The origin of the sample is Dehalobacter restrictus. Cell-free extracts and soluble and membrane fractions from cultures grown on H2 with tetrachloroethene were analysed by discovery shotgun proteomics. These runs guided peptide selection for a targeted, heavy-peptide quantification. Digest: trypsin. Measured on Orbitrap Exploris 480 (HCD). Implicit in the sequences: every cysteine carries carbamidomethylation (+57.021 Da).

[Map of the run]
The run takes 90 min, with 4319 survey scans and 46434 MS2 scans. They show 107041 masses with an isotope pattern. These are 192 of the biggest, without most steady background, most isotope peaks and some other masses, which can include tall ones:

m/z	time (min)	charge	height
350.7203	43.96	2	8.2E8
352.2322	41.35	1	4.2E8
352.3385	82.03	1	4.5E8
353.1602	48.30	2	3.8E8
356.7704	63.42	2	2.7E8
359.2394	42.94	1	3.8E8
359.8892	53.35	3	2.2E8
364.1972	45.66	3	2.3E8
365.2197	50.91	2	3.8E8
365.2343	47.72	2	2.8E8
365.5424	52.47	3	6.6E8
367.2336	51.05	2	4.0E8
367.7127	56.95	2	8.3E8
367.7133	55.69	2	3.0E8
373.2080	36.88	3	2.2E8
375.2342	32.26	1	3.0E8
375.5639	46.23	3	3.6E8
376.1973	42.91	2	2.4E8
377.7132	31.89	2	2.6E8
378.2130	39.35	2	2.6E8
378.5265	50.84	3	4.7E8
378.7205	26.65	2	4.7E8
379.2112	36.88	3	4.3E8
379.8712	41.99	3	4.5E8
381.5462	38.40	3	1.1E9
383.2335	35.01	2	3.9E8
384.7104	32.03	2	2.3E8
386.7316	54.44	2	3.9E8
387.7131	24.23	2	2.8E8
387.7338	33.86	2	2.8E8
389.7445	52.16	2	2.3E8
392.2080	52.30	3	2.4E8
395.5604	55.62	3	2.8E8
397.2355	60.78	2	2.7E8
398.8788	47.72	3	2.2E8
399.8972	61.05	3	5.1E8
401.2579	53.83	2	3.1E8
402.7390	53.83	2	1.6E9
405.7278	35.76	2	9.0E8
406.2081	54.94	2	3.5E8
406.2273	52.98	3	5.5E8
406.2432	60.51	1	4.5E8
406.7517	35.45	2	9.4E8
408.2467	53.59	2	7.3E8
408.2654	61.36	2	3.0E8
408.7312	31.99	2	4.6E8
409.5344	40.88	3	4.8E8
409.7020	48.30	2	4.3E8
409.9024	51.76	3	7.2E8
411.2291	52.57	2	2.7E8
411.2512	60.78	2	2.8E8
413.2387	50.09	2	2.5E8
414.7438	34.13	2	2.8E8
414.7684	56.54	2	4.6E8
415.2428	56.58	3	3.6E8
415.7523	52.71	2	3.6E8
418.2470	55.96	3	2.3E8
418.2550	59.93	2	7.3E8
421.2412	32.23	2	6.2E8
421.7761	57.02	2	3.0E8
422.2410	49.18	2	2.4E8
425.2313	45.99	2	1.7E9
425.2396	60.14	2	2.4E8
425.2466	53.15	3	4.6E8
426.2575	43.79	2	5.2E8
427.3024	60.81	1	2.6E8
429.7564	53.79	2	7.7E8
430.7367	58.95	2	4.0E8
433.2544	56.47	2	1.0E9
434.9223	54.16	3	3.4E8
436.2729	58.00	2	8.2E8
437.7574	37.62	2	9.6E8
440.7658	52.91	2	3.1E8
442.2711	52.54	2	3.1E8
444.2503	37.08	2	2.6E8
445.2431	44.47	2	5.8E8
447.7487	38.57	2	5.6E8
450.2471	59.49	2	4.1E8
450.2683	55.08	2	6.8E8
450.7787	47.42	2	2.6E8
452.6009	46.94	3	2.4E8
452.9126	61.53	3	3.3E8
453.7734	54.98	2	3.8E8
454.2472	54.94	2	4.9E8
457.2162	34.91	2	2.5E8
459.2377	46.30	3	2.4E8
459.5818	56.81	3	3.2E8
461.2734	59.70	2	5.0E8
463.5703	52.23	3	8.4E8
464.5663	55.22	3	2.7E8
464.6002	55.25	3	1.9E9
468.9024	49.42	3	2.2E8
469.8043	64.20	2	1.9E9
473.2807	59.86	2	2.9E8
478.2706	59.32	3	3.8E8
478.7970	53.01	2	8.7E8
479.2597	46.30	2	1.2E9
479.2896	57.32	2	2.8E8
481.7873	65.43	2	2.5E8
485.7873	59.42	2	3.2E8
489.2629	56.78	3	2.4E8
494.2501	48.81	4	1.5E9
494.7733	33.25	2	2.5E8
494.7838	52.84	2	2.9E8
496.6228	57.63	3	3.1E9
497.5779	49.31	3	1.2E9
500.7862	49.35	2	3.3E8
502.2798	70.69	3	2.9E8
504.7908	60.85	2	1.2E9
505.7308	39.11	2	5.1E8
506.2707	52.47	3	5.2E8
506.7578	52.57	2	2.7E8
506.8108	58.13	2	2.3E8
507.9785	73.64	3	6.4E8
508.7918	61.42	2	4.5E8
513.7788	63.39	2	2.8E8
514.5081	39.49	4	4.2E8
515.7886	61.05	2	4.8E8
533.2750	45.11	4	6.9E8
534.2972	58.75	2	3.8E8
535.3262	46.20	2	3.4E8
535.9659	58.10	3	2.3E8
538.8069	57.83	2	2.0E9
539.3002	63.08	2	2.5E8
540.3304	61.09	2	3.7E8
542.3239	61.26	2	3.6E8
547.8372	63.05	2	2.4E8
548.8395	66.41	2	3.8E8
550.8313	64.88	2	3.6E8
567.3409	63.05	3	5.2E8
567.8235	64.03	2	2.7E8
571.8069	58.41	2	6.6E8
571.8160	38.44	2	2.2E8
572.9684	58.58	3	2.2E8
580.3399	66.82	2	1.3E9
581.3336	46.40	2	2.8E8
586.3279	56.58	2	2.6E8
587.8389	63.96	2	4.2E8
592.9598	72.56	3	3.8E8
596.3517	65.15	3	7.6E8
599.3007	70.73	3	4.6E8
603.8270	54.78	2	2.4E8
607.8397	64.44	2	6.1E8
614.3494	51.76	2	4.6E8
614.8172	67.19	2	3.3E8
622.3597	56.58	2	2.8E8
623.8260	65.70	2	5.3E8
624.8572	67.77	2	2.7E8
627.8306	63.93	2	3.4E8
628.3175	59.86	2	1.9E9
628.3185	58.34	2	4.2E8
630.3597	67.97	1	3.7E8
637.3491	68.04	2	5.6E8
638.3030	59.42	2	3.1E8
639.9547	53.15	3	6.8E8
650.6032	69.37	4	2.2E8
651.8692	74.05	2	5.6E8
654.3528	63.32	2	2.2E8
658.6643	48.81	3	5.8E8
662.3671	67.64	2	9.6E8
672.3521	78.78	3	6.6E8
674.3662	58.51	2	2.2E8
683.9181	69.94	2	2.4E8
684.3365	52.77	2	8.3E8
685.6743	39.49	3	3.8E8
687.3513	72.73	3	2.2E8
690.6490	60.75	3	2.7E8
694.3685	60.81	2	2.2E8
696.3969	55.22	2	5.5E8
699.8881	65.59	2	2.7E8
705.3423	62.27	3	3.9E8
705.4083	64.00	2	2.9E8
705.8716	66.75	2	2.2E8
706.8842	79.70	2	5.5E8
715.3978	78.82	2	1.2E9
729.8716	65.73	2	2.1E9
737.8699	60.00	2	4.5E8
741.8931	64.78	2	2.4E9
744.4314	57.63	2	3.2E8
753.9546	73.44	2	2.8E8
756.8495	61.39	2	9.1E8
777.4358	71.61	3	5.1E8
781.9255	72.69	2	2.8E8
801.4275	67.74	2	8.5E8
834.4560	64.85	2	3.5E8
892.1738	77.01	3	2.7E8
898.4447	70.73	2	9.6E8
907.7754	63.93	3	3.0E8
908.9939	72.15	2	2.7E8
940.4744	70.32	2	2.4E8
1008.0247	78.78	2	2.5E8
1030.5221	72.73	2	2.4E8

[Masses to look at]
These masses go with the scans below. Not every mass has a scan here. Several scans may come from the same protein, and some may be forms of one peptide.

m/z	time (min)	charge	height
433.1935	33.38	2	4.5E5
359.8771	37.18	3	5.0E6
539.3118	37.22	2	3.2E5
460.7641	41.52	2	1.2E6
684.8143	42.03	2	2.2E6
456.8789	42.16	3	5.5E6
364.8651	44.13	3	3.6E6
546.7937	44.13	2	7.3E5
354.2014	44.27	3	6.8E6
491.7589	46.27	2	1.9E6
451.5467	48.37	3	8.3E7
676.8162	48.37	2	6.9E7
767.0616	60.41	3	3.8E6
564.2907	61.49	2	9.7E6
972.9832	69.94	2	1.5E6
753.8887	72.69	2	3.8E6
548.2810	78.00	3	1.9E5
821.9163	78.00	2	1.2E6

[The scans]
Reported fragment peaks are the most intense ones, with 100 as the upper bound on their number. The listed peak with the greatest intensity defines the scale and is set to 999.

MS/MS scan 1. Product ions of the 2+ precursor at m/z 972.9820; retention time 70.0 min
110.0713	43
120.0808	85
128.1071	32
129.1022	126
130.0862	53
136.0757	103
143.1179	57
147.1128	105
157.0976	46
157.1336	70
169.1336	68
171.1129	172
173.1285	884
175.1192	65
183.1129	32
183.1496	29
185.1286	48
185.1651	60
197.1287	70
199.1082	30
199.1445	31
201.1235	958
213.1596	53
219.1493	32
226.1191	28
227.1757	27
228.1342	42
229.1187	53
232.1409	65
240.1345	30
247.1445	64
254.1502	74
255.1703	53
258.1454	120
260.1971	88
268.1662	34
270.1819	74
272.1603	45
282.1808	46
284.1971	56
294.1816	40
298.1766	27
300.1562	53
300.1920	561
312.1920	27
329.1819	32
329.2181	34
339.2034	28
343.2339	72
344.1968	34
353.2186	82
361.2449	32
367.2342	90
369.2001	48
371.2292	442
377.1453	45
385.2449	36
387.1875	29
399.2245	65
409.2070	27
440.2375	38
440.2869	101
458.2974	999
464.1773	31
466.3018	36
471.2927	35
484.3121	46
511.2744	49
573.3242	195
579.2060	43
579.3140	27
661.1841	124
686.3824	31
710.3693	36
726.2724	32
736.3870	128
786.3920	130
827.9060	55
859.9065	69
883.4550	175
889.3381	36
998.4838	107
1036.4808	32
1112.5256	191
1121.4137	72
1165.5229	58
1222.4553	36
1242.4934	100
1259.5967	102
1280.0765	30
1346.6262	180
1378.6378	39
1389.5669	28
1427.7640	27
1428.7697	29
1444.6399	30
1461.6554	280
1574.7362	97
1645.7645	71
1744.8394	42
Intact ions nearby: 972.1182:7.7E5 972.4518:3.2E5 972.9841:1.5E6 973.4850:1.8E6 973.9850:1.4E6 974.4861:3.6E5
Assigned peaks:
- Imm-F, 120.0808
- y1-H2O, 129.1022
- y1-NH3, 130.0862
- Imm-Y, 136.0757
- internal VA-CO, 143.1179
- y1, 147.1128
- internal AI-CO, 157.1336
- internal VA, 171.1129
- a2, 173.1285
- b2-H2O, 183.1129
- internal AI, 185.1286
- internal PT, 199.1082
- internal VV, 199.1445
- b2, 201.1235
- internal ID, 229.1187
- y2, 260.1971
- internal VVA, 270.1819
- b3-H2O, 282.1808
- internal VAI, 284.1971
- internal PTI-H2O, 294.1816
- internal AID, 300.1562
- b3, 300.1920
- internal PTI, 312.1920
- y3-H2O, 343.2339
- b4-H2O, 353.2186
- y3, 361.2449
- b4, 371.2292
- internal FND, 377.1453
- internal AIDS, 387.1875
- internal VAID, 399.2245
- y4-H2O, 440.2869
- y4, 458.2974
- internal DSFN, 464.1773
- b5-H2O, 466.3018
- b5, 484.3121
- y5, 573.3242
- y6, 736.3870
- y7, 883.4550
- y8, 998.4838
- y9, 1112.5256
- y10, 1259.5967
- y11, 1346.6262
- y12-NH3, 1444.6399
- y12, 1461.6554
- y13, 1574.7362
- y14, 1645.7645
- y15, 1744.8394
Candidate: TVVAIDSFNDFYDPTIK
Posterior probability: 99%

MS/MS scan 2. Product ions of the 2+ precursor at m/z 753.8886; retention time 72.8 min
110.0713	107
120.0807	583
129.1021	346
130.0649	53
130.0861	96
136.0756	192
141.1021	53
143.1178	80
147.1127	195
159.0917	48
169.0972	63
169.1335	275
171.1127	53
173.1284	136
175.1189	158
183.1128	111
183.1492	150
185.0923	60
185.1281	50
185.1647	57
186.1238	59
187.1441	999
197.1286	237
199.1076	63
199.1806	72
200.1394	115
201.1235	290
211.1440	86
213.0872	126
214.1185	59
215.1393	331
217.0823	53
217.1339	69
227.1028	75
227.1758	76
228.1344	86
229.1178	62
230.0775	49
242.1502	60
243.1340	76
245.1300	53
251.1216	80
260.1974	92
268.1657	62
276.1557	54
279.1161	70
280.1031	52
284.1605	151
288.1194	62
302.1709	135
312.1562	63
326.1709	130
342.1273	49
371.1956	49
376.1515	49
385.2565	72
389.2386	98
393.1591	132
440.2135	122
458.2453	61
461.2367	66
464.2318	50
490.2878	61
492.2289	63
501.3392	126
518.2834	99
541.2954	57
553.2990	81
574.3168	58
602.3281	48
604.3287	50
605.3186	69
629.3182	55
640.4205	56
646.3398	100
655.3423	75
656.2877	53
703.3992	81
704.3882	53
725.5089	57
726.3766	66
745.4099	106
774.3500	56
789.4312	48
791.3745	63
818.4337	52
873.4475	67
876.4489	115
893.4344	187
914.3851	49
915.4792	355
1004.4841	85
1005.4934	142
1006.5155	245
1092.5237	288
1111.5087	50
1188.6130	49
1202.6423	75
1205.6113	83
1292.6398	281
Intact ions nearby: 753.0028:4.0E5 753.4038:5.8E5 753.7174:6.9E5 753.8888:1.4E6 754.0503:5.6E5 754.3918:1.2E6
Assigned peaks:
- y1-H2O, 129.1021
- y1-NH3, 130.0861
- y1, 147.1127
- a2, 187.1441
- b2-H2O, 197.1286
- b2, 215.1393
- y2, 276.1557
- b3-H2O, 284.1605
- b3, 302.1709
- y3, 389.2386
- y4, 518.2834
- y5-NH3, 629.3182
- y5, 646.3398
- y6, 745.4099
- y7, 876.4489
- y8, 1005.4934
- y9, 1092.5237
- y10, 1205.6113
- y11, 1292.6398
Candidate: TISLSEMVQELEK
Posterior probability: 99%
Probable co-eluting peptide: MFNVLGEPIDNLPDVNTELK (3+), giving y2 260.1974, b2 279.1161, b3 393.1591, y4 490.2878, b4 492.2289, y5 604.3287, y6 703.3992, b7 791.3745, y8 915.4792

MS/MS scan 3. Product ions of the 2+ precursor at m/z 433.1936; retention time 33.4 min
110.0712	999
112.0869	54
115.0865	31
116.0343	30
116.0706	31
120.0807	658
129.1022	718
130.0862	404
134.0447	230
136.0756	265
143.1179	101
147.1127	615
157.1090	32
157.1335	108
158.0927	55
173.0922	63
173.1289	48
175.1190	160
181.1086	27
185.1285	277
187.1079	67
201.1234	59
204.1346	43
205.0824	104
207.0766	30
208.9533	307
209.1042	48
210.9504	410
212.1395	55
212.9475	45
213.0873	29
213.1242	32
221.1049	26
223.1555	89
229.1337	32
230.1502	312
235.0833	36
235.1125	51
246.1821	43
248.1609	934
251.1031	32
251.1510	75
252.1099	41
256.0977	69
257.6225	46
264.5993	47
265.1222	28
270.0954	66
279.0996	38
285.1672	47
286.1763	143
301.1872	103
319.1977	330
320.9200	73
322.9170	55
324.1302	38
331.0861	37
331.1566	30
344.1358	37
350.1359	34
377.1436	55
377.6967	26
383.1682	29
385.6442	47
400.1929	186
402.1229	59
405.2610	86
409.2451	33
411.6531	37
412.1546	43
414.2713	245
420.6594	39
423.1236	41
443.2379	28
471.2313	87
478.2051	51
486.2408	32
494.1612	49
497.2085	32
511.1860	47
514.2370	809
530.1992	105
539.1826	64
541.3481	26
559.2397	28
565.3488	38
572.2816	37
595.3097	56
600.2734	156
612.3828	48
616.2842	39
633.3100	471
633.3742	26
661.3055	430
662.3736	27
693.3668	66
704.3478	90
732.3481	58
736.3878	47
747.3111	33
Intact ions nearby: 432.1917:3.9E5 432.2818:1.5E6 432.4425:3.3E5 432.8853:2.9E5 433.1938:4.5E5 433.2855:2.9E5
Assigned peaks:
- Imm-R-NH3, 112.0869
- y1-H2O, 116.0343
- Imm-F, 120.0807
- y1, 134.0447
- y2, 205.0824
- b4++, 257.6225
- b2, 285.1672
- b5++, 331.1566
- internal DNF, 377.1436
- b3-NH3, 383.1682
- b3, 400.1929
- a4, 486.2408
- b4-NH3, 497.2085
- b4, 514.2370
- a5, 633.3100
- b5, 661.3055
- a6, 704.3478
- b6, 732.3481
Candidate: RQDNFAD
Posterior probability: 90%

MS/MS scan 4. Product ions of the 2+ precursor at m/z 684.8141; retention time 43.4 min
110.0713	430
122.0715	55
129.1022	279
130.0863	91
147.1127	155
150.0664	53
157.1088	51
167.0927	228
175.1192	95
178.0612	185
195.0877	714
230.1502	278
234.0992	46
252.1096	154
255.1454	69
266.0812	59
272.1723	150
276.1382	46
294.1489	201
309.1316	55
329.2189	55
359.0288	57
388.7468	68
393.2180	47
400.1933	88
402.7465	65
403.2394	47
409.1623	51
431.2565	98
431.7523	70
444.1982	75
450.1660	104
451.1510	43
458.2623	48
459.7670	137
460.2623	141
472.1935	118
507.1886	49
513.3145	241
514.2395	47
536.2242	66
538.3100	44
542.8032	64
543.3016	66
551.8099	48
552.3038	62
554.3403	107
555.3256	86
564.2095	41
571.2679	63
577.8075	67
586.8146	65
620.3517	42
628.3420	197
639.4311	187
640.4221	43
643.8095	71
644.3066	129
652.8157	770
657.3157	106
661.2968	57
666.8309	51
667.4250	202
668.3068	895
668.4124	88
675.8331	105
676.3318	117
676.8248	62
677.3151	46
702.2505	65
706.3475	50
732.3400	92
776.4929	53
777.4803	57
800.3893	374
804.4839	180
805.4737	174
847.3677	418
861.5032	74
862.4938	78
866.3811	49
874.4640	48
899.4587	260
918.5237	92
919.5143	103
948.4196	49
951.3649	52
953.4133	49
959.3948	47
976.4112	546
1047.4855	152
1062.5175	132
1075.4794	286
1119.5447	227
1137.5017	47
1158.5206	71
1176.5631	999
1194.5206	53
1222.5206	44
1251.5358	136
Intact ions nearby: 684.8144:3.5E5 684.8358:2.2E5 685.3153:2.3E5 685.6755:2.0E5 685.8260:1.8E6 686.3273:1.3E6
Relative to scan 3, the neutral mass is about 503.24 Da heavier. The peaks in common include that scan's b3, b4, b5 and b6.
Assigned peaks:
- y1-H2O, 129.1022
- y1-NH3, 130.0863
- y1, 147.1127
- y2-CH4SO, 230.1502
- y2-H2O, 276.1382
- y2, 294.1489
- y3-CH4SO, 329.2189
- y3, 393.2180
- b3, 400.1933
- y4-CH4SO, 458.2623
- b4, 514.2395
- prec-CH4SO++, 652.8157
- b5, 661.2968
- b6, 732.3400
- b7, 847.3677
- a8, 948.4196
- b8-NH3, 959.3948
- b8, 976.4112
- a9, 1047.4855
- b9, 1075.4794
- b10-CH4SO, 1158.5206
- y10-H2O, 1194.5206
- b10, 1222.5206
Candidate: RQDNFADEVM(+15.99)K
Posterior probability: 99%

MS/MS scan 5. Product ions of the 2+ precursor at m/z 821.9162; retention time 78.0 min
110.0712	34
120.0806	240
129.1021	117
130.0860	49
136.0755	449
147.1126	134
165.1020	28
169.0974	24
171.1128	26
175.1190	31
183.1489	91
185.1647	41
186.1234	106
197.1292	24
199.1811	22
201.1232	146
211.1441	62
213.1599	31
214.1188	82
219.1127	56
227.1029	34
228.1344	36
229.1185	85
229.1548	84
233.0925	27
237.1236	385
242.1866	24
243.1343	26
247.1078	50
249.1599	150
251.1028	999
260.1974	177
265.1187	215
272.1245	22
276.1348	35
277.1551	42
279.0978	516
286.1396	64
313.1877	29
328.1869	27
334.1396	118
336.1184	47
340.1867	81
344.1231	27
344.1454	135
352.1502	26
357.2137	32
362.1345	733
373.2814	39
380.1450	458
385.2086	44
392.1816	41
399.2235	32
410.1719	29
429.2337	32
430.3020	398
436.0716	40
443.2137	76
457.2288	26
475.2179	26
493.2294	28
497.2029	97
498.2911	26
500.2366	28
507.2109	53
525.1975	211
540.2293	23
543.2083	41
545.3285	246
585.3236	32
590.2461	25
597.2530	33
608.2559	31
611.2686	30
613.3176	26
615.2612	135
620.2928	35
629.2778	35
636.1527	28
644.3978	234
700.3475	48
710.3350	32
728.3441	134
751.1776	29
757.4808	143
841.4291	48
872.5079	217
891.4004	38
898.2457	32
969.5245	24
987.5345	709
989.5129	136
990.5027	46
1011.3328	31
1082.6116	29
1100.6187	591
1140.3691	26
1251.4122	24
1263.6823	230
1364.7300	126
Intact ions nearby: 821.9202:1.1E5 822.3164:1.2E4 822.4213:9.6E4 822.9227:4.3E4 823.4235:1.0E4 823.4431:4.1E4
Assigned peaks:
- y1-H2O, 129.1021
- y1-NH3, 130.0860
- Imm-Y, 136.0755
- y1, 147.1126
- internal GI, 171.1128
- internal IV-CO, 185.1647
- internal ID-CO, 201.1232
- internal IV, 213.1599
- internal ID, 229.1185
- internal YT-CO, 237.1236
- y2-H2O, 242.1866
- internal YT-H2O, 247.1078
- internal YI-CO, 249.1599
- a2, 251.1028
- y2, 260.1974
- internal YT, 265.1187
- internal VDG, 272.1245
- internal YI, 277.1551
- b2, 279.0978
- internal DGI, 286.1396
- internal DIV, 328.1869
- internal IDD, 344.1454
- a3, 352.1502
- b3-H2O, 362.1345
- y3, 373.2814
- b3, 380.1450
- internal IVDG, 385.2086
- internal YID, 392.1816
- internal DGIL, 399.2235
- y4, 430.3020
- internal DDIV, 443.2137
- internal IDDI, 457.2288
- internal TYID, 493.2294
- internal YIDD, 507.2109
- b4-H2O, 525.1975
- b4, 543.2083
- y5, 545.3285
- y6, 644.3978
- y7, 757.4808
- y8, 872.5079
- y9-H2O, 969.5245
- y9, 987.5345
- y10-H2O, 1082.6116
- y10, 1100.6187
- y11, 1263.6823
- y12, 1364.7300
Candidate: DYTYIDDIVDGILK
Posterior probability: 99%

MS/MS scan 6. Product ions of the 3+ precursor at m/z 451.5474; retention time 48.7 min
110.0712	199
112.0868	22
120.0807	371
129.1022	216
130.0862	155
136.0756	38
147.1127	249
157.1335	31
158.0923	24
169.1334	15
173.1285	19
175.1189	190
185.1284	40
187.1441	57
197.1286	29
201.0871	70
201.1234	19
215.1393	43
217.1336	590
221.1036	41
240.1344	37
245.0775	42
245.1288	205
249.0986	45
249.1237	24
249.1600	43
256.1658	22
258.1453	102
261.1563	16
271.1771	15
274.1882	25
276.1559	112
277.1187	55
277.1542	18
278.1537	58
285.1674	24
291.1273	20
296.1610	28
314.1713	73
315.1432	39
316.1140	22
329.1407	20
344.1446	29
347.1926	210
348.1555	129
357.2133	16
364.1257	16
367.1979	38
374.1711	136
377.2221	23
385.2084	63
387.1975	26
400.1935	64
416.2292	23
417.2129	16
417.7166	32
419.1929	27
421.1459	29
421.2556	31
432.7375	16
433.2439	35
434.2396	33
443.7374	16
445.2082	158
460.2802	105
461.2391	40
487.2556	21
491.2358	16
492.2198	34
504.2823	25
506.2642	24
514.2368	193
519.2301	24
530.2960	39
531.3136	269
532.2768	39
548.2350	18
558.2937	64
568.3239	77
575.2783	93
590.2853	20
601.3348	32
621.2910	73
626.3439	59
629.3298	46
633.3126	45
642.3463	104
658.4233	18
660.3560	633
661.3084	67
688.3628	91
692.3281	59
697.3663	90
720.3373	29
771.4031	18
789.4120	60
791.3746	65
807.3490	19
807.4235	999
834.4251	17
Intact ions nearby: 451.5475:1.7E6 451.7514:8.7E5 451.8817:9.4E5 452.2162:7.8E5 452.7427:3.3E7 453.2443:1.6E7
Against scan 4, the neutral mass is about 15.99 Da lighter. The peaks in common include scan 4's b3, b4, b5 and y1. Shifted by that mass: that scan's y2 to 278.1537, y3 to 377.2221.
Assigned peaks:
- Imm-R-NH3, 112.0868
- Imm-F, 120.0807
- y1-H2O, 129.1022
- y1-NH3, 130.0862
- y1, 147.1127
- y2, 278.1537
- b2, 285.1674
- y3, 377.2221
- b3, 400.1935
- y4, 506.2642
- b4, 514.2368
- y5, 621.2910
- a5, 633.3126
- b5, 661.3084
- y6, 692.3281
Candidate: RQDNFADEVMK
Posterior probability: 99%

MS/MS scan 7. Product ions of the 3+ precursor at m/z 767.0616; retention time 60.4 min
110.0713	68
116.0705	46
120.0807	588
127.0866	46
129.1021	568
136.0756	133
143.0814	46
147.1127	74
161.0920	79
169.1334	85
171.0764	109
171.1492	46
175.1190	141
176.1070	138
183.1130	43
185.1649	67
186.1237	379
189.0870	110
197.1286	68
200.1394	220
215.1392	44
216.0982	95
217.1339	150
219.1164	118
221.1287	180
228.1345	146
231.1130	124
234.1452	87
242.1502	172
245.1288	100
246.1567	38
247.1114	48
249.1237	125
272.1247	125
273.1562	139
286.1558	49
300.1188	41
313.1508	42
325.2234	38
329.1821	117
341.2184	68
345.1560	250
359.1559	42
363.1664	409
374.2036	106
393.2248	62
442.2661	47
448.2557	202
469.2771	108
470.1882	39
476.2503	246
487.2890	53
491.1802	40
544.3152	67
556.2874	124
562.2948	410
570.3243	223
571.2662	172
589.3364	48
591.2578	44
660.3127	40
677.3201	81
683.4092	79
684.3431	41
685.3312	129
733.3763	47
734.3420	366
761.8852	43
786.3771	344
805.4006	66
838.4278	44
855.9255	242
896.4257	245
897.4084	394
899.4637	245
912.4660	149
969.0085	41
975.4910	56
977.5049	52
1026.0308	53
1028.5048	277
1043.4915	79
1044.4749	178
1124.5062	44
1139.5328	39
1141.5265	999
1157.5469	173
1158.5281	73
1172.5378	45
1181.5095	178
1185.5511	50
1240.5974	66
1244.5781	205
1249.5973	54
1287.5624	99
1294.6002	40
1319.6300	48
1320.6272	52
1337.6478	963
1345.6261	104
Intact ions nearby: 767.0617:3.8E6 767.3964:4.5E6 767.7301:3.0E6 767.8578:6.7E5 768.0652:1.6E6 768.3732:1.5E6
Assigned peaks:
- Imm-F, 120.0807
- Imm-Y, 136.0756
- internal TS-CO, 161.0920
- internal PV-CO, 169.1334
- internal TS-H2O, 171.0764
- y1, 175.1190
- internal GK, 186.1237
- internal TS, 189.0870
- internal PV, 197.1286
- internal NL-CO, 200.1394
- internal IT, 215.1392
- internal TN, 216.0982
- internal PF-CO, 217.1339
- a2, 221.1287
- internal NL, 228.1345
- b2-H2O, 231.1130
- internal PF, 245.1288
- b2, 249.1237
- internal SGK, 273.1562
- internal KPV, 325.2234
- internal TNL, 329.1821
- internal NLI, 341.2184
- b3-H2O, 345.1560
- b3, 363.1664
- internal TSGK, 374.2036
- internal TNLI, 442.2661
- a4, 448.2557
- b4, 476.2503
- y5, 562.2948
- y10++, 571.2662
- b5, 589.3364
- y6, 677.3201
- y13++, 733.3763
- y7, 734.3420
- y14++, 761.8852
- y15++, 805.4006
- y16++, 855.9255
- y8, 897.4084
- y17++, 912.4660
- y18++, 969.0085
- y19++, 1026.0308
- y9, 1044.4749
- y10-NH3, 1124.5062
- y10, 1141.5265
- y11, 1240.5974
- y12-H2O, 1319.6300
- y12-NH3, 1320.6272
- y12, 1337.6478
Candidate: FTNLITSGKPVPFYGDGTTQR
Posterior probability: 99%

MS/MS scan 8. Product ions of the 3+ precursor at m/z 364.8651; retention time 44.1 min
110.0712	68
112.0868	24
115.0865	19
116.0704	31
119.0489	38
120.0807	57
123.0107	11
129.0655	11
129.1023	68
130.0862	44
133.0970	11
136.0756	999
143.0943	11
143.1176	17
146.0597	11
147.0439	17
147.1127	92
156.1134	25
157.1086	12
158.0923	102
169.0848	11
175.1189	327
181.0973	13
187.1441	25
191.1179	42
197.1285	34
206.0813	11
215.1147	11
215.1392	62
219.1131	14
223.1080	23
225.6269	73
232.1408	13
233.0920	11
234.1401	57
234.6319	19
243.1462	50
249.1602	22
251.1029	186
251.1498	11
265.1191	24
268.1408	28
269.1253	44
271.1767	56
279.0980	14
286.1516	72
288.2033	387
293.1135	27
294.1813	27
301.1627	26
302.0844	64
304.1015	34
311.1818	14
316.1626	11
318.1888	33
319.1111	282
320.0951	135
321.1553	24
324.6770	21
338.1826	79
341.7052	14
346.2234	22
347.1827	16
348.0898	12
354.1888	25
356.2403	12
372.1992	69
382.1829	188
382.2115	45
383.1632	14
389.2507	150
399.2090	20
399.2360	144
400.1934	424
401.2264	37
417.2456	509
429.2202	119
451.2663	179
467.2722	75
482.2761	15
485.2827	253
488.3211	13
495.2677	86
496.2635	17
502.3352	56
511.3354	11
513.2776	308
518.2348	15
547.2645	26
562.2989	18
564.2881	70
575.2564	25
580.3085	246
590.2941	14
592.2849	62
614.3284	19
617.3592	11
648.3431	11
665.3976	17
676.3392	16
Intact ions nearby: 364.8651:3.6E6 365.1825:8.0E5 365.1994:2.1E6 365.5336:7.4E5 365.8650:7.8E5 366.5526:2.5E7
Assigned peaks:
- Imm-R-NH3, 112.0868
- Imm-Y, 136.0756
- y1-H2O, 157.1086
- y1-NH3, 158.0923
- y1, 175.1189
- internal YE-CO, 265.1191
- b2-H2O, 268.1408
- b2-NH3, 269.1253
- y2-NH3, 271.1767
- b2, 286.1516
- y2, 288.2033
- internal YE, 293.1135
- a3, 372.1992
- b3-H2O, 382.1829
- b3-NH3, 383.1632
- y3-H2O, 399.2360
- b3, 400.1934
- y3, 417.2456
- y7++, 482.2761
- a4, 485.2827
- b4-H2O, 495.2677
- b4, 513.2776
- y4-H2O, 562.2989
- y4, 580.3085
- a5, 648.3431
- b5, 676.3392
Candidate: ERNIYEIR
Posterior probability: 98%

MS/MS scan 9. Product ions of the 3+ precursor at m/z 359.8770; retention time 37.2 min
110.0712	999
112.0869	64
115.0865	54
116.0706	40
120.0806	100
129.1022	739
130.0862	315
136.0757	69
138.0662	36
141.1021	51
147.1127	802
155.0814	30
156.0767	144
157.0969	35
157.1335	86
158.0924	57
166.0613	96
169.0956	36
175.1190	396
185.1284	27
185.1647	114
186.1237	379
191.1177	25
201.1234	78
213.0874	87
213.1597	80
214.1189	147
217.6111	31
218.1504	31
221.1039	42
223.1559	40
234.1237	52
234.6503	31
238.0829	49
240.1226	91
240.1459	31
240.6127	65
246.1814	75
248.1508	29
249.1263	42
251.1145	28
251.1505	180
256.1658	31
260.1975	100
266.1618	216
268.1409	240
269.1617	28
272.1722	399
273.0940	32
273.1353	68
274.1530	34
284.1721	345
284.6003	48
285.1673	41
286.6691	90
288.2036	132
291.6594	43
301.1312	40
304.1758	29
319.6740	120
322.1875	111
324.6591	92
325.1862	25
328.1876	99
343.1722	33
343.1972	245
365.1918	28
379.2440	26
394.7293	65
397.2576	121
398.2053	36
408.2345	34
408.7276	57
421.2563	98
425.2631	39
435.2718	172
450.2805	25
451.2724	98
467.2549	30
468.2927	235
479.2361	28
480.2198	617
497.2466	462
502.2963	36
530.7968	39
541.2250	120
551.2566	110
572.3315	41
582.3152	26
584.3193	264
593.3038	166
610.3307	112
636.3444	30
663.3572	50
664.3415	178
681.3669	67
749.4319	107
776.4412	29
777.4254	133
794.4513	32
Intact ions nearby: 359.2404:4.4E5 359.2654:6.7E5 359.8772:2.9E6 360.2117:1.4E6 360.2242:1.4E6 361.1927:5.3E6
Assigned peaks:
- Imm-H, 110.0712
- Imm-R-NH3, 112.0869
- y1-H2O, 129.1022
- y1-NH3, 130.0862
- y1, 147.1127
- internal LA-CO, 157.1335
- internal LA, 185.1284
- internal PD, 213.0874
- internal IH-CO, 223.1559
- y4++, 234.6503
- b4-H2O++, 240.1226
- b4-NH3++, 240.6127
- b4++, 249.1263
- internal IH, 251.1505
- y2-H2O, 266.1618
- b2-NH3, 268.1409
- y2, 284.1721
- b2, 285.1673
- internal AIH, 322.1875
- b3-NH3, 365.1918
- y3-H2O, 379.2440
- y3, 397.2576
- internal LAIH, 435.2718
- y4-H2O, 450.2805
- y4, 468.2927
- b4-H2O, 479.2361
- b4-NH3, 480.2198
- b4, 497.2466
- b5-NH3, 593.3038
- b5, 610.3307
- b6-H2O, 663.3572
- b6-NH3, 664.3415
- b6, 681.3669
- b7-H2O, 776.4412
- b7-NH3, 777.4254
- b7, 794.4513
Candidate: QRPDLAIHK
Posterior probability: 99%

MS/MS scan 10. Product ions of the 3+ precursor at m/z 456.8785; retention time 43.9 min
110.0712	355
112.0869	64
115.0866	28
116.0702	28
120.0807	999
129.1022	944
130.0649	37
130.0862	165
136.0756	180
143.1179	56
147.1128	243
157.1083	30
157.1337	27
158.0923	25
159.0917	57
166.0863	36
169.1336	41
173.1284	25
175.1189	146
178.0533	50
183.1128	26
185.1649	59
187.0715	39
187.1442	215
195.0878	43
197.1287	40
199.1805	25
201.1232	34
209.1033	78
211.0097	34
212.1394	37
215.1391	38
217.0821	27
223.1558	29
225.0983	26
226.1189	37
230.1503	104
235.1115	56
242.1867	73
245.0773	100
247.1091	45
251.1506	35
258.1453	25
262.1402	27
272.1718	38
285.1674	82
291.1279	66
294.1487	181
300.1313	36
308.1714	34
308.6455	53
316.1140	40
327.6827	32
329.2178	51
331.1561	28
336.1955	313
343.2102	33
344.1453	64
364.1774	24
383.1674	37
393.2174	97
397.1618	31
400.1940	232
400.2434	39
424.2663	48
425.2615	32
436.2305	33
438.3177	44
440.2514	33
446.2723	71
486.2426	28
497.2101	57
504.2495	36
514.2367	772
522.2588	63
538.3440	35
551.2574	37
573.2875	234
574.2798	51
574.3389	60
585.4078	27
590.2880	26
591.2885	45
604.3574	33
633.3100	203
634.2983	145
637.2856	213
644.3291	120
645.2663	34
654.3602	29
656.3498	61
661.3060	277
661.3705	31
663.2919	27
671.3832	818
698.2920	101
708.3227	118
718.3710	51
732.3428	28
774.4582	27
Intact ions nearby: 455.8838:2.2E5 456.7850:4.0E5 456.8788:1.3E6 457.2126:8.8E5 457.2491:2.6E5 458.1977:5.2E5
Same neutral mass as scan 4, at another charge and at about the same time. The peaks in common include that scan's b3, b4, b5, b6, y1, y2 and y3.
Assigned peaks:
- Imm-R-NH3, 112.0869
- Imm-F, 120.0807
- y1-H2O, 129.1022
- y1-NH3, 130.0862
- y1, 147.1128
- y2-CH4SO, 230.1503
- b2, 285.1674
- y2, 294.1487
- internal ADE, 316.1140
- y3-CH4SO, 329.2178
- b5++, 331.1561
- internal DEV, 344.1453
- b3-NH3, 383.1674
- y3, 393.2174
- b3, 400.1940
- a4, 486.2426
- b4-NH3, 497.2101
- y4-H2O, 504.2495
- b4, 514.2367
- y4, 522.2588
- y5-CH4SO, 573.2875
- a5, 633.3100
- y5, 637.2856
- y6-CH4SO, 644.3291
- b5, 661.3060
- y6, 708.3227
- b6, 732.3428
Candidate: RQDNFADEVM(+15.99)K
Posterior probability: 99%

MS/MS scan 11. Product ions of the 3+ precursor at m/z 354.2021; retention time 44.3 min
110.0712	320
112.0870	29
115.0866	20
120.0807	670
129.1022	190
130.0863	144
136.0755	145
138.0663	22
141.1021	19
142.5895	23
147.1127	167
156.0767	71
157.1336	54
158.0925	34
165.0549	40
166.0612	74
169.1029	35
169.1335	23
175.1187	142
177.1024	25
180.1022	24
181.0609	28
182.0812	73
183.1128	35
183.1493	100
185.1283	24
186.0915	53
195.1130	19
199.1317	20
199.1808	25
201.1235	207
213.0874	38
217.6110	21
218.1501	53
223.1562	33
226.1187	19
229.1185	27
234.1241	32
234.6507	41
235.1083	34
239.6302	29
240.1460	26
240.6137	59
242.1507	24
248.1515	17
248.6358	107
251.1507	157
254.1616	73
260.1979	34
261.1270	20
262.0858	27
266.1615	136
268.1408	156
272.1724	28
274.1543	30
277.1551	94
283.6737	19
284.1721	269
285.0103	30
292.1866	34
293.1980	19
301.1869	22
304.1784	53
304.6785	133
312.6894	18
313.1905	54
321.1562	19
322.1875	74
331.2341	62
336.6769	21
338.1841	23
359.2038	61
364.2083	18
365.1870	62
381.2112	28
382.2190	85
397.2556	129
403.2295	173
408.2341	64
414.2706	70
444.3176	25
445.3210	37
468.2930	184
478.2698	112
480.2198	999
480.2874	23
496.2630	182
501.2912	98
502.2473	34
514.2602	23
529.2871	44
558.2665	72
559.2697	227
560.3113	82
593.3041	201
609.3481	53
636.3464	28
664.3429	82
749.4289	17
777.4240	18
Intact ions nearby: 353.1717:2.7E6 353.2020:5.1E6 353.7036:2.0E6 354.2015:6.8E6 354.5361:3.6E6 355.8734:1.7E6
Against scan 9, the neutral mass is about 17.02 Da lighter. Recurring here: scan 9's y1, y2, y3, y4 and y4++. Moved by the same mass, divided by the ion's charge: that scan's b2 to 268.1408, b4 to 480.2198, b4++ to 240.6137, b5 to 593.3041, b6 to 664.3429.
Assigned peaks:
- Imm-H, 110.0712
- Imm-R-NH3, 112.0870
- y1-H2O, 129.1022
- y1-NH3, 130.0863
- y2++, 142.5895
- y1, 147.1127
- y3++, 199.1317
- y4++, 234.6507
- a2, 240.1460
- b4++, 240.6137
- y2-H2O, 266.1615
- b2, 268.1408
- y2, 284.1721
- internal AIH, 322.1875
- y3, 397.2556
- y4, 468.2930
- b4, 480.2198
- b5, 593.3041
- a6, 636.3464
- b6, 664.3429
- a7, 749.4289
- b7, 777.4240
Candidate: (-17.03)-QRPDLAIHK
Posterior probability: 99%

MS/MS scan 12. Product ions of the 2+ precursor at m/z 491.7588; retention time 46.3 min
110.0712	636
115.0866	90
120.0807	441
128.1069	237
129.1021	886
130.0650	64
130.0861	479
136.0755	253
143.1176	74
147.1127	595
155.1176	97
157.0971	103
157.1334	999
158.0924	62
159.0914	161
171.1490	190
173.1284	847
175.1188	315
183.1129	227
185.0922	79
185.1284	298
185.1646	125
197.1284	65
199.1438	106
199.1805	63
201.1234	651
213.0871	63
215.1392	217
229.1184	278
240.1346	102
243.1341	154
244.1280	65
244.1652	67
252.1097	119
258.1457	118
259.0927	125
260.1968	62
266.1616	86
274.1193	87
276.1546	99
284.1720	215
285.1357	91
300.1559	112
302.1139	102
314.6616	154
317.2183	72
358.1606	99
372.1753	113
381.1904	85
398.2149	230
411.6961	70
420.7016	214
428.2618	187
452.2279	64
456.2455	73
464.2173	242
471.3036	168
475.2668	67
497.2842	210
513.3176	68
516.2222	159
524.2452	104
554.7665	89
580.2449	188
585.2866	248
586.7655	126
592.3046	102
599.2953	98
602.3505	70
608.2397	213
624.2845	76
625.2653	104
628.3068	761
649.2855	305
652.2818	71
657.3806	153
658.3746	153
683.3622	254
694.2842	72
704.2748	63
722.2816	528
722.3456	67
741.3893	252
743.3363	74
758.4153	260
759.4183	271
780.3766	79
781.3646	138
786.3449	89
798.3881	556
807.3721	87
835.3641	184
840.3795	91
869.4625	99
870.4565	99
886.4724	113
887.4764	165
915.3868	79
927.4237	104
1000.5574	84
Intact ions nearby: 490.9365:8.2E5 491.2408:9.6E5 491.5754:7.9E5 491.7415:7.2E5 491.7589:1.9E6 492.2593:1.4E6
Assigned peaks:
- Imm-H, 110.0712
- y1-H2O, 129.1021
- y1-NH3, 130.0861
- y1, 147.1127
- a2, 157.1334
- Imm-W, 159.0914
- b2, 185.1284
- y2-H2O, 266.1616
- y2, 284.1720
- b3, 300.1559
- y3-NH3, 381.1904
- y3, 398.2149
- y7++, 456.2455
- y4, 497.2842
- y5, 683.3622
- y6-H2O, 780.3766
- y6-NH3, 781.3646
- y6, 798.3881
Candidate: ALDWVNHK
Posterior probability: 99%

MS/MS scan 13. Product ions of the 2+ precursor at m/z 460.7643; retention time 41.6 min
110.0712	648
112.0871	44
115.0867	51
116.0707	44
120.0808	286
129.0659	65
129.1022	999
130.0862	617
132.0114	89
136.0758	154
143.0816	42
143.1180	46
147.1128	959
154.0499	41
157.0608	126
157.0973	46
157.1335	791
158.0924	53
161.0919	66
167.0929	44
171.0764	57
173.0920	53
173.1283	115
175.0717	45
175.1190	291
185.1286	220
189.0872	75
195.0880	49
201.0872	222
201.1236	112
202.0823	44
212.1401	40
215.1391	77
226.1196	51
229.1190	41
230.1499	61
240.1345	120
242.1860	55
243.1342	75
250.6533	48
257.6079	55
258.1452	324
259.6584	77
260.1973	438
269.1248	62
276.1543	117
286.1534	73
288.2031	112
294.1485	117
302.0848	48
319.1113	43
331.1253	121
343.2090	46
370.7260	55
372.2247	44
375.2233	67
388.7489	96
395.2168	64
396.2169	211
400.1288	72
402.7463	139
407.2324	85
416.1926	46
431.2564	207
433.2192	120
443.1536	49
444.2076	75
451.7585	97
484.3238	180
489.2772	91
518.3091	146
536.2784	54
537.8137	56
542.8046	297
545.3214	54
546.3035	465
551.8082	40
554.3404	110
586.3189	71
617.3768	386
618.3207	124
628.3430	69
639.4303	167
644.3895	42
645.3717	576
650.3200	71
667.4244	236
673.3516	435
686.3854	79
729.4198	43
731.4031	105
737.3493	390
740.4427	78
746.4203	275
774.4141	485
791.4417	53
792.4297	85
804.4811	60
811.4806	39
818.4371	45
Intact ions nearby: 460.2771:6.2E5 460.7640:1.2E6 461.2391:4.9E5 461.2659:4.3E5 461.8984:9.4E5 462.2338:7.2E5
Assigned peaks:
- Imm-R-NH3, 112.0871
- Imm-F, 120.0808
- y1-H2O, 129.1022
- y1-NH3, 130.0862
- y1, 147.1128
- y2-H2O, 258.1452
- b2-NH3, 269.1248
- y2, 276.1543
- b2, 286.1534
- y3, 375.2233
- b3-NH3, 416.1926
- b3, 433.2192
- prec-H2O++, 451.7585
- a4, 518.3091
- b4, 546.3035
- a5, 617.3768
- b5-NH3, 628.3430
- b5, 645.3717
- a6, 746.4203
- b6, 774.4141
Candidate: ERFIVEK
Posterior probability: 90%
Probable co-eluting peptide: ALSNELM(+15.99)K (2+), giving b2 185.1286, y2 294.1485, y3 407.2324, y4 536.2784, y5 650.3200, y6 737.3493

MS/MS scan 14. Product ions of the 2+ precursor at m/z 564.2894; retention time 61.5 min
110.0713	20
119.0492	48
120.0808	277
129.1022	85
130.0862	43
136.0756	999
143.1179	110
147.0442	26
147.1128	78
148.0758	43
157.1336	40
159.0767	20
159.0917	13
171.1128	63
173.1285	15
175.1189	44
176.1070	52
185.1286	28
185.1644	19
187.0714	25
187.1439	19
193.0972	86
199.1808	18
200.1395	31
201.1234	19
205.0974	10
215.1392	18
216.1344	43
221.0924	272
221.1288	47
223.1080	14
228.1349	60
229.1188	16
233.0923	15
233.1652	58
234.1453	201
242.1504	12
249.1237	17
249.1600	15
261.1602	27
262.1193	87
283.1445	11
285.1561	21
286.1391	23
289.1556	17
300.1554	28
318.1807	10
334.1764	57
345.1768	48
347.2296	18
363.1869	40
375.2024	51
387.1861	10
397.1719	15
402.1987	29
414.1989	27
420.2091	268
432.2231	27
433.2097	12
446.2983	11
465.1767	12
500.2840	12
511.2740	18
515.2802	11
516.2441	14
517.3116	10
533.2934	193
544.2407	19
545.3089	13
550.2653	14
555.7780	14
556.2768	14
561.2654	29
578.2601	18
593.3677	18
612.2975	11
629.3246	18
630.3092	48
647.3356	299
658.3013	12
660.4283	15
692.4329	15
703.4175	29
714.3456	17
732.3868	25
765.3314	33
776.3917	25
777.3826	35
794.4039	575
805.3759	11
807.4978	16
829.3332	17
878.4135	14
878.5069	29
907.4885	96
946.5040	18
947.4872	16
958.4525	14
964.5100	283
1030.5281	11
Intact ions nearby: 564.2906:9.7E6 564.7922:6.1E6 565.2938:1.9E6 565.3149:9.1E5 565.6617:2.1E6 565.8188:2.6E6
Assigned peaks:
- Imm-F, 120.0808
- y1-H2O, 129.1022
- y1-NH3, 130.0862
- Imm-Y, 136.0756
- internal GI-CO, 143.1179
- y1, 147.1128
- internal GE-CO, 159.0767
- internal GI, 171.1128
- internal GE, 187.0714
- a2, 193.0972
- internal NL-CO, 200.1395
- y2-H2O, 216.1344
- b2, 221.0924
- internal NL, 228.1349
- internal IF-CO, 233.1652
- y2, 234.1453
- internal IF, 261.1602
- internal FN, 262.1193
- internal NLG, 285.1561
- internal LGE, 300.1554
- internal GIF, 318.1807
- b3, 334.1764
- y3-H2O, 345.1768
- y3, 363.1869
- internal IFN, 375.2024
- internal LGES, 387.1861
- y4-H2O, 402.1987
- internal NLGE, 414.1989
- y4, 420.2091
- internal GIFN, 432.2231
- y5-H2O, 515.2802
- y5, 533.2934
- prec-NH3++, 555.7780
- prec-NH3++ 13C, 556.2768
- b5-NH3, 578.2601
- y6-H2O, 629.3246
- y6-NH3, 630.3092
- y6, 647.3356
- y7-H2O, 776.3917
- y7-NH3, 777.3826
- y7, 794.4039
- y8, 907.4885
- y9-H2O, 946.5040
- y9-NH3, 947.4872
- y9, 964.5100
Candidate: YGIFNLGESK
Posterior probability: 99%
Probable co-eluting peptide: FTGEVFVLSK (2+), giving b2 249.1237, y3 347.2296, y4 446.2983, y5 593.3677, y6 692.4329

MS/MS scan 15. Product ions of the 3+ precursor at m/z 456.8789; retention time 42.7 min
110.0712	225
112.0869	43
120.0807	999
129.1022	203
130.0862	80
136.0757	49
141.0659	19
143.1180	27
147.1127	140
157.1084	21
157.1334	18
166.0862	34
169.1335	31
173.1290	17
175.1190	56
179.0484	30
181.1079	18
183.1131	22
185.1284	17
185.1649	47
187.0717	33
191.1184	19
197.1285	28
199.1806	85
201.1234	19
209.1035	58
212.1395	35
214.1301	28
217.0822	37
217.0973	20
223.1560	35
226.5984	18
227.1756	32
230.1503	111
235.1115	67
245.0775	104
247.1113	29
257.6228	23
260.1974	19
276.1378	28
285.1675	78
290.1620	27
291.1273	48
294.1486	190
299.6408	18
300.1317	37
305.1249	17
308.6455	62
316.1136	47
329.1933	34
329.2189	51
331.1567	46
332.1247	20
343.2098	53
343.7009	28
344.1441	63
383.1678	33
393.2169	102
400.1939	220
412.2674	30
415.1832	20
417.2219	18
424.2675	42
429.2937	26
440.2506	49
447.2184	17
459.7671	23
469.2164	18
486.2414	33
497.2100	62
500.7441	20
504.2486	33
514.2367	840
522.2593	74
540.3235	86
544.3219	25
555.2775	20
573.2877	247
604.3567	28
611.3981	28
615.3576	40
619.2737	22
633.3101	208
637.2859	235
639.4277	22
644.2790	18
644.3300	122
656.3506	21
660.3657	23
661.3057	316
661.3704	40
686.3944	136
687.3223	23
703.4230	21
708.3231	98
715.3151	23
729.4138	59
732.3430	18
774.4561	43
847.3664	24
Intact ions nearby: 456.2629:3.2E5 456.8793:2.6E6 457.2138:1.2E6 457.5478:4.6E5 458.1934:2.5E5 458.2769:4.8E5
Same precursor as scan 10. The peaks in common include that scan's b5++, b6, y1, y2, y3, y4, y5 and y6.
Assigned peaks:
- Imm-R-NH3, 112.0869
- Imm-F, 120.0807
- y1-H2O, 129.1022
- y1-NH3, 130.0862
- y1, 147.1127
- internal AD, 187.0717
- internal DE-CO, 217.0822
- y2-CH4SO, 230.1503
- internal DE, 245.0775
- internal VM(+15.99), 247.1113
- b4++, 257.6228
- y2-H2O, 276.1378
- b2, 285.1675
- y2, 294.1486
- internal ADE, 316.1136
- y3-CH4SO, 329.2189
- b5++, 331.1567
- internal DEV, 344.1441
- b3-NH3, 383.1678
- y3, 393.2169
- b3, 400.1939
- b7-H2O++, 415.1832
- a4, 486.2414
- b4-NH3, 497.2100
- y4-H2O, 504.2486
- b4, 514.2367
- y4, 522.2593
- y5-CH4SO, 573.2877
- y5-H2O, 619.2737
- a5, 633.3101
- y5, 637.2859
- b5-NH3, 644.2790
- y6-CH4SO, 644.3300
- b5, 661.3057
- y6, 708.3231
- b6-NH3, 715.3151
- b6, 732.3430
- b7, 847.3664
Candidate: RQDNFADEVM(+15.99)K
Posterior probability: 99%

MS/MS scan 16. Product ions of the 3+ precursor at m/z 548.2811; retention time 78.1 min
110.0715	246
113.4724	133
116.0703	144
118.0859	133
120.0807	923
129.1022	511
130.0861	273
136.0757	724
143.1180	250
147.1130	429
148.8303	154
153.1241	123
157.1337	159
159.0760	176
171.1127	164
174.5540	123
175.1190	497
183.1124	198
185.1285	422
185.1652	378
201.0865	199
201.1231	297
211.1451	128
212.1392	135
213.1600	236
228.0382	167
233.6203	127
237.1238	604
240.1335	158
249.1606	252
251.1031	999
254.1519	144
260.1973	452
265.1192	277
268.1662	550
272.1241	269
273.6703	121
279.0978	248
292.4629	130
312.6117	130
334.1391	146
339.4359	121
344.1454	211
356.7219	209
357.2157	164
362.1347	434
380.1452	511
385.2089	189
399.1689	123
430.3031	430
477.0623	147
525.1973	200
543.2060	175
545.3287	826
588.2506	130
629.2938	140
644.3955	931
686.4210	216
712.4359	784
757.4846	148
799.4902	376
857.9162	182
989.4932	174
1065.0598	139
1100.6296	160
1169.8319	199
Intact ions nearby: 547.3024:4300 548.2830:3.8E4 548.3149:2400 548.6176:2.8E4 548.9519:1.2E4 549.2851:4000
The same neutral mass as scan 5, at another charge and at about the same time. Shared peaks include scan 5's b4, y1, y2, y4, y5, y6, y7 and y10.
Assigned peaks:
- y1-H2O, 129.1022
- y1-NH3, 130.0861
- Imm-Y, 136.0757
- y1, 147.1130
- a2, 251.1031
- y2, 260.1973
- internal VDG, 272.1241
- b2, 279.0978
- internal IDD, 344.1454
- b3-H2O, 362.1347
- b3, 380.1452
- internal IVDG, 385.2089
- y4, 430.3031
- b4-H2O, 525.1973
- b4, 543.2060
- y5, 545.3287
- y6, 644.3955
- y7, 757.4846
- y10, 1100.6296
Candidate: DYTYIDDIVDGILK
Posterior probability: 99%

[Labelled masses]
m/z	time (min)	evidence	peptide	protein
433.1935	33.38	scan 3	RQDNFAD	tsf
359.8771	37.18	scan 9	QRPDLAIHK	SDR family NAD(P)-dependent oxidoreductase (A0A857DKN3)
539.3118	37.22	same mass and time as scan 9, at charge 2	QRPDLAIHK	SDR family NAD(P)-dependent oxidoreductase (A0A857DKN3)
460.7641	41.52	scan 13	ERFIVEK	SDR family NAD(P)-dependent oxidoreductase (A0A857DKN3)
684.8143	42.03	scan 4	RQDNFADEVM(+15.99)K	tsf
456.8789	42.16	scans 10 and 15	RQDNFADEVM(+15.99)K	tsf
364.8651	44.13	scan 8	ERNIYEIR	SDR family NAD(P)-dependent oxidoreductase (A0A857DKN3)
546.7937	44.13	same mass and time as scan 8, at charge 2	ERNIYEIR	SDR family NAD(P)-dependent oxidoreductase (A0A857DKN3)
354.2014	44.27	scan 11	(-17.03)-QRPDLAIHK	SDR family NAD(P)-dependent oxidoreductase (A0A857DKN3)
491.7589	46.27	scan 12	ALDWVNHK	SDR family NAD(P)-dependent oxidoreductase (A0A857DKN3)
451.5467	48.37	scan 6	RQDNFADEVMK	tsf
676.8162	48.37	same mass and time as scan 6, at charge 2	RQDNFADEVMK	tsf
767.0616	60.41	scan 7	FTNLITSGKPVPFYGDGTTQR	SDR family NAD(P)-dependent oxidoreductase (A0A857DKN3)
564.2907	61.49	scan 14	YGIFNLGESK	SDR family NAD(P)-dependent oxidoreductase (A0A857DKN3)
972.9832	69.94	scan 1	TVVAIDSFNDFYDPTIK	SDR family NAD(P)-dependent oxidoreductase (A0A857DKN3)
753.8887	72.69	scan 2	TISLSEMVQELEK	SDR family NAD(P)-dependent oxidoreductase (A0A857DKN3)
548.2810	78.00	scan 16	DYTYIDDIVDGILK	SDR family NAD(P)-dependent oxidoreductase (A0A857DKN3)
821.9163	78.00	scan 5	DYTYIDDIVDGILK	SDR family NAD(P)-dependent oxidoreductase (A0A857DKN3)

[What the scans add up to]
- Scans 1, 2, 5, 7, 8, 9, 11, 12, 13, 14 and 16: 9 peptides of SDR family NAD(P)-dependent oxidoreductase (GQ588_09950, A0A857DKN3). These scans cover residues 25-49, 60-66, 194-245 and 249-271 of its 325 residues.
- Scans 3, 4, 6, 10 and 15: 2 peptides of Elongation factor Ts (tsf, A0A857DHD2). These scans cover residues 203-213 of its 217 residues.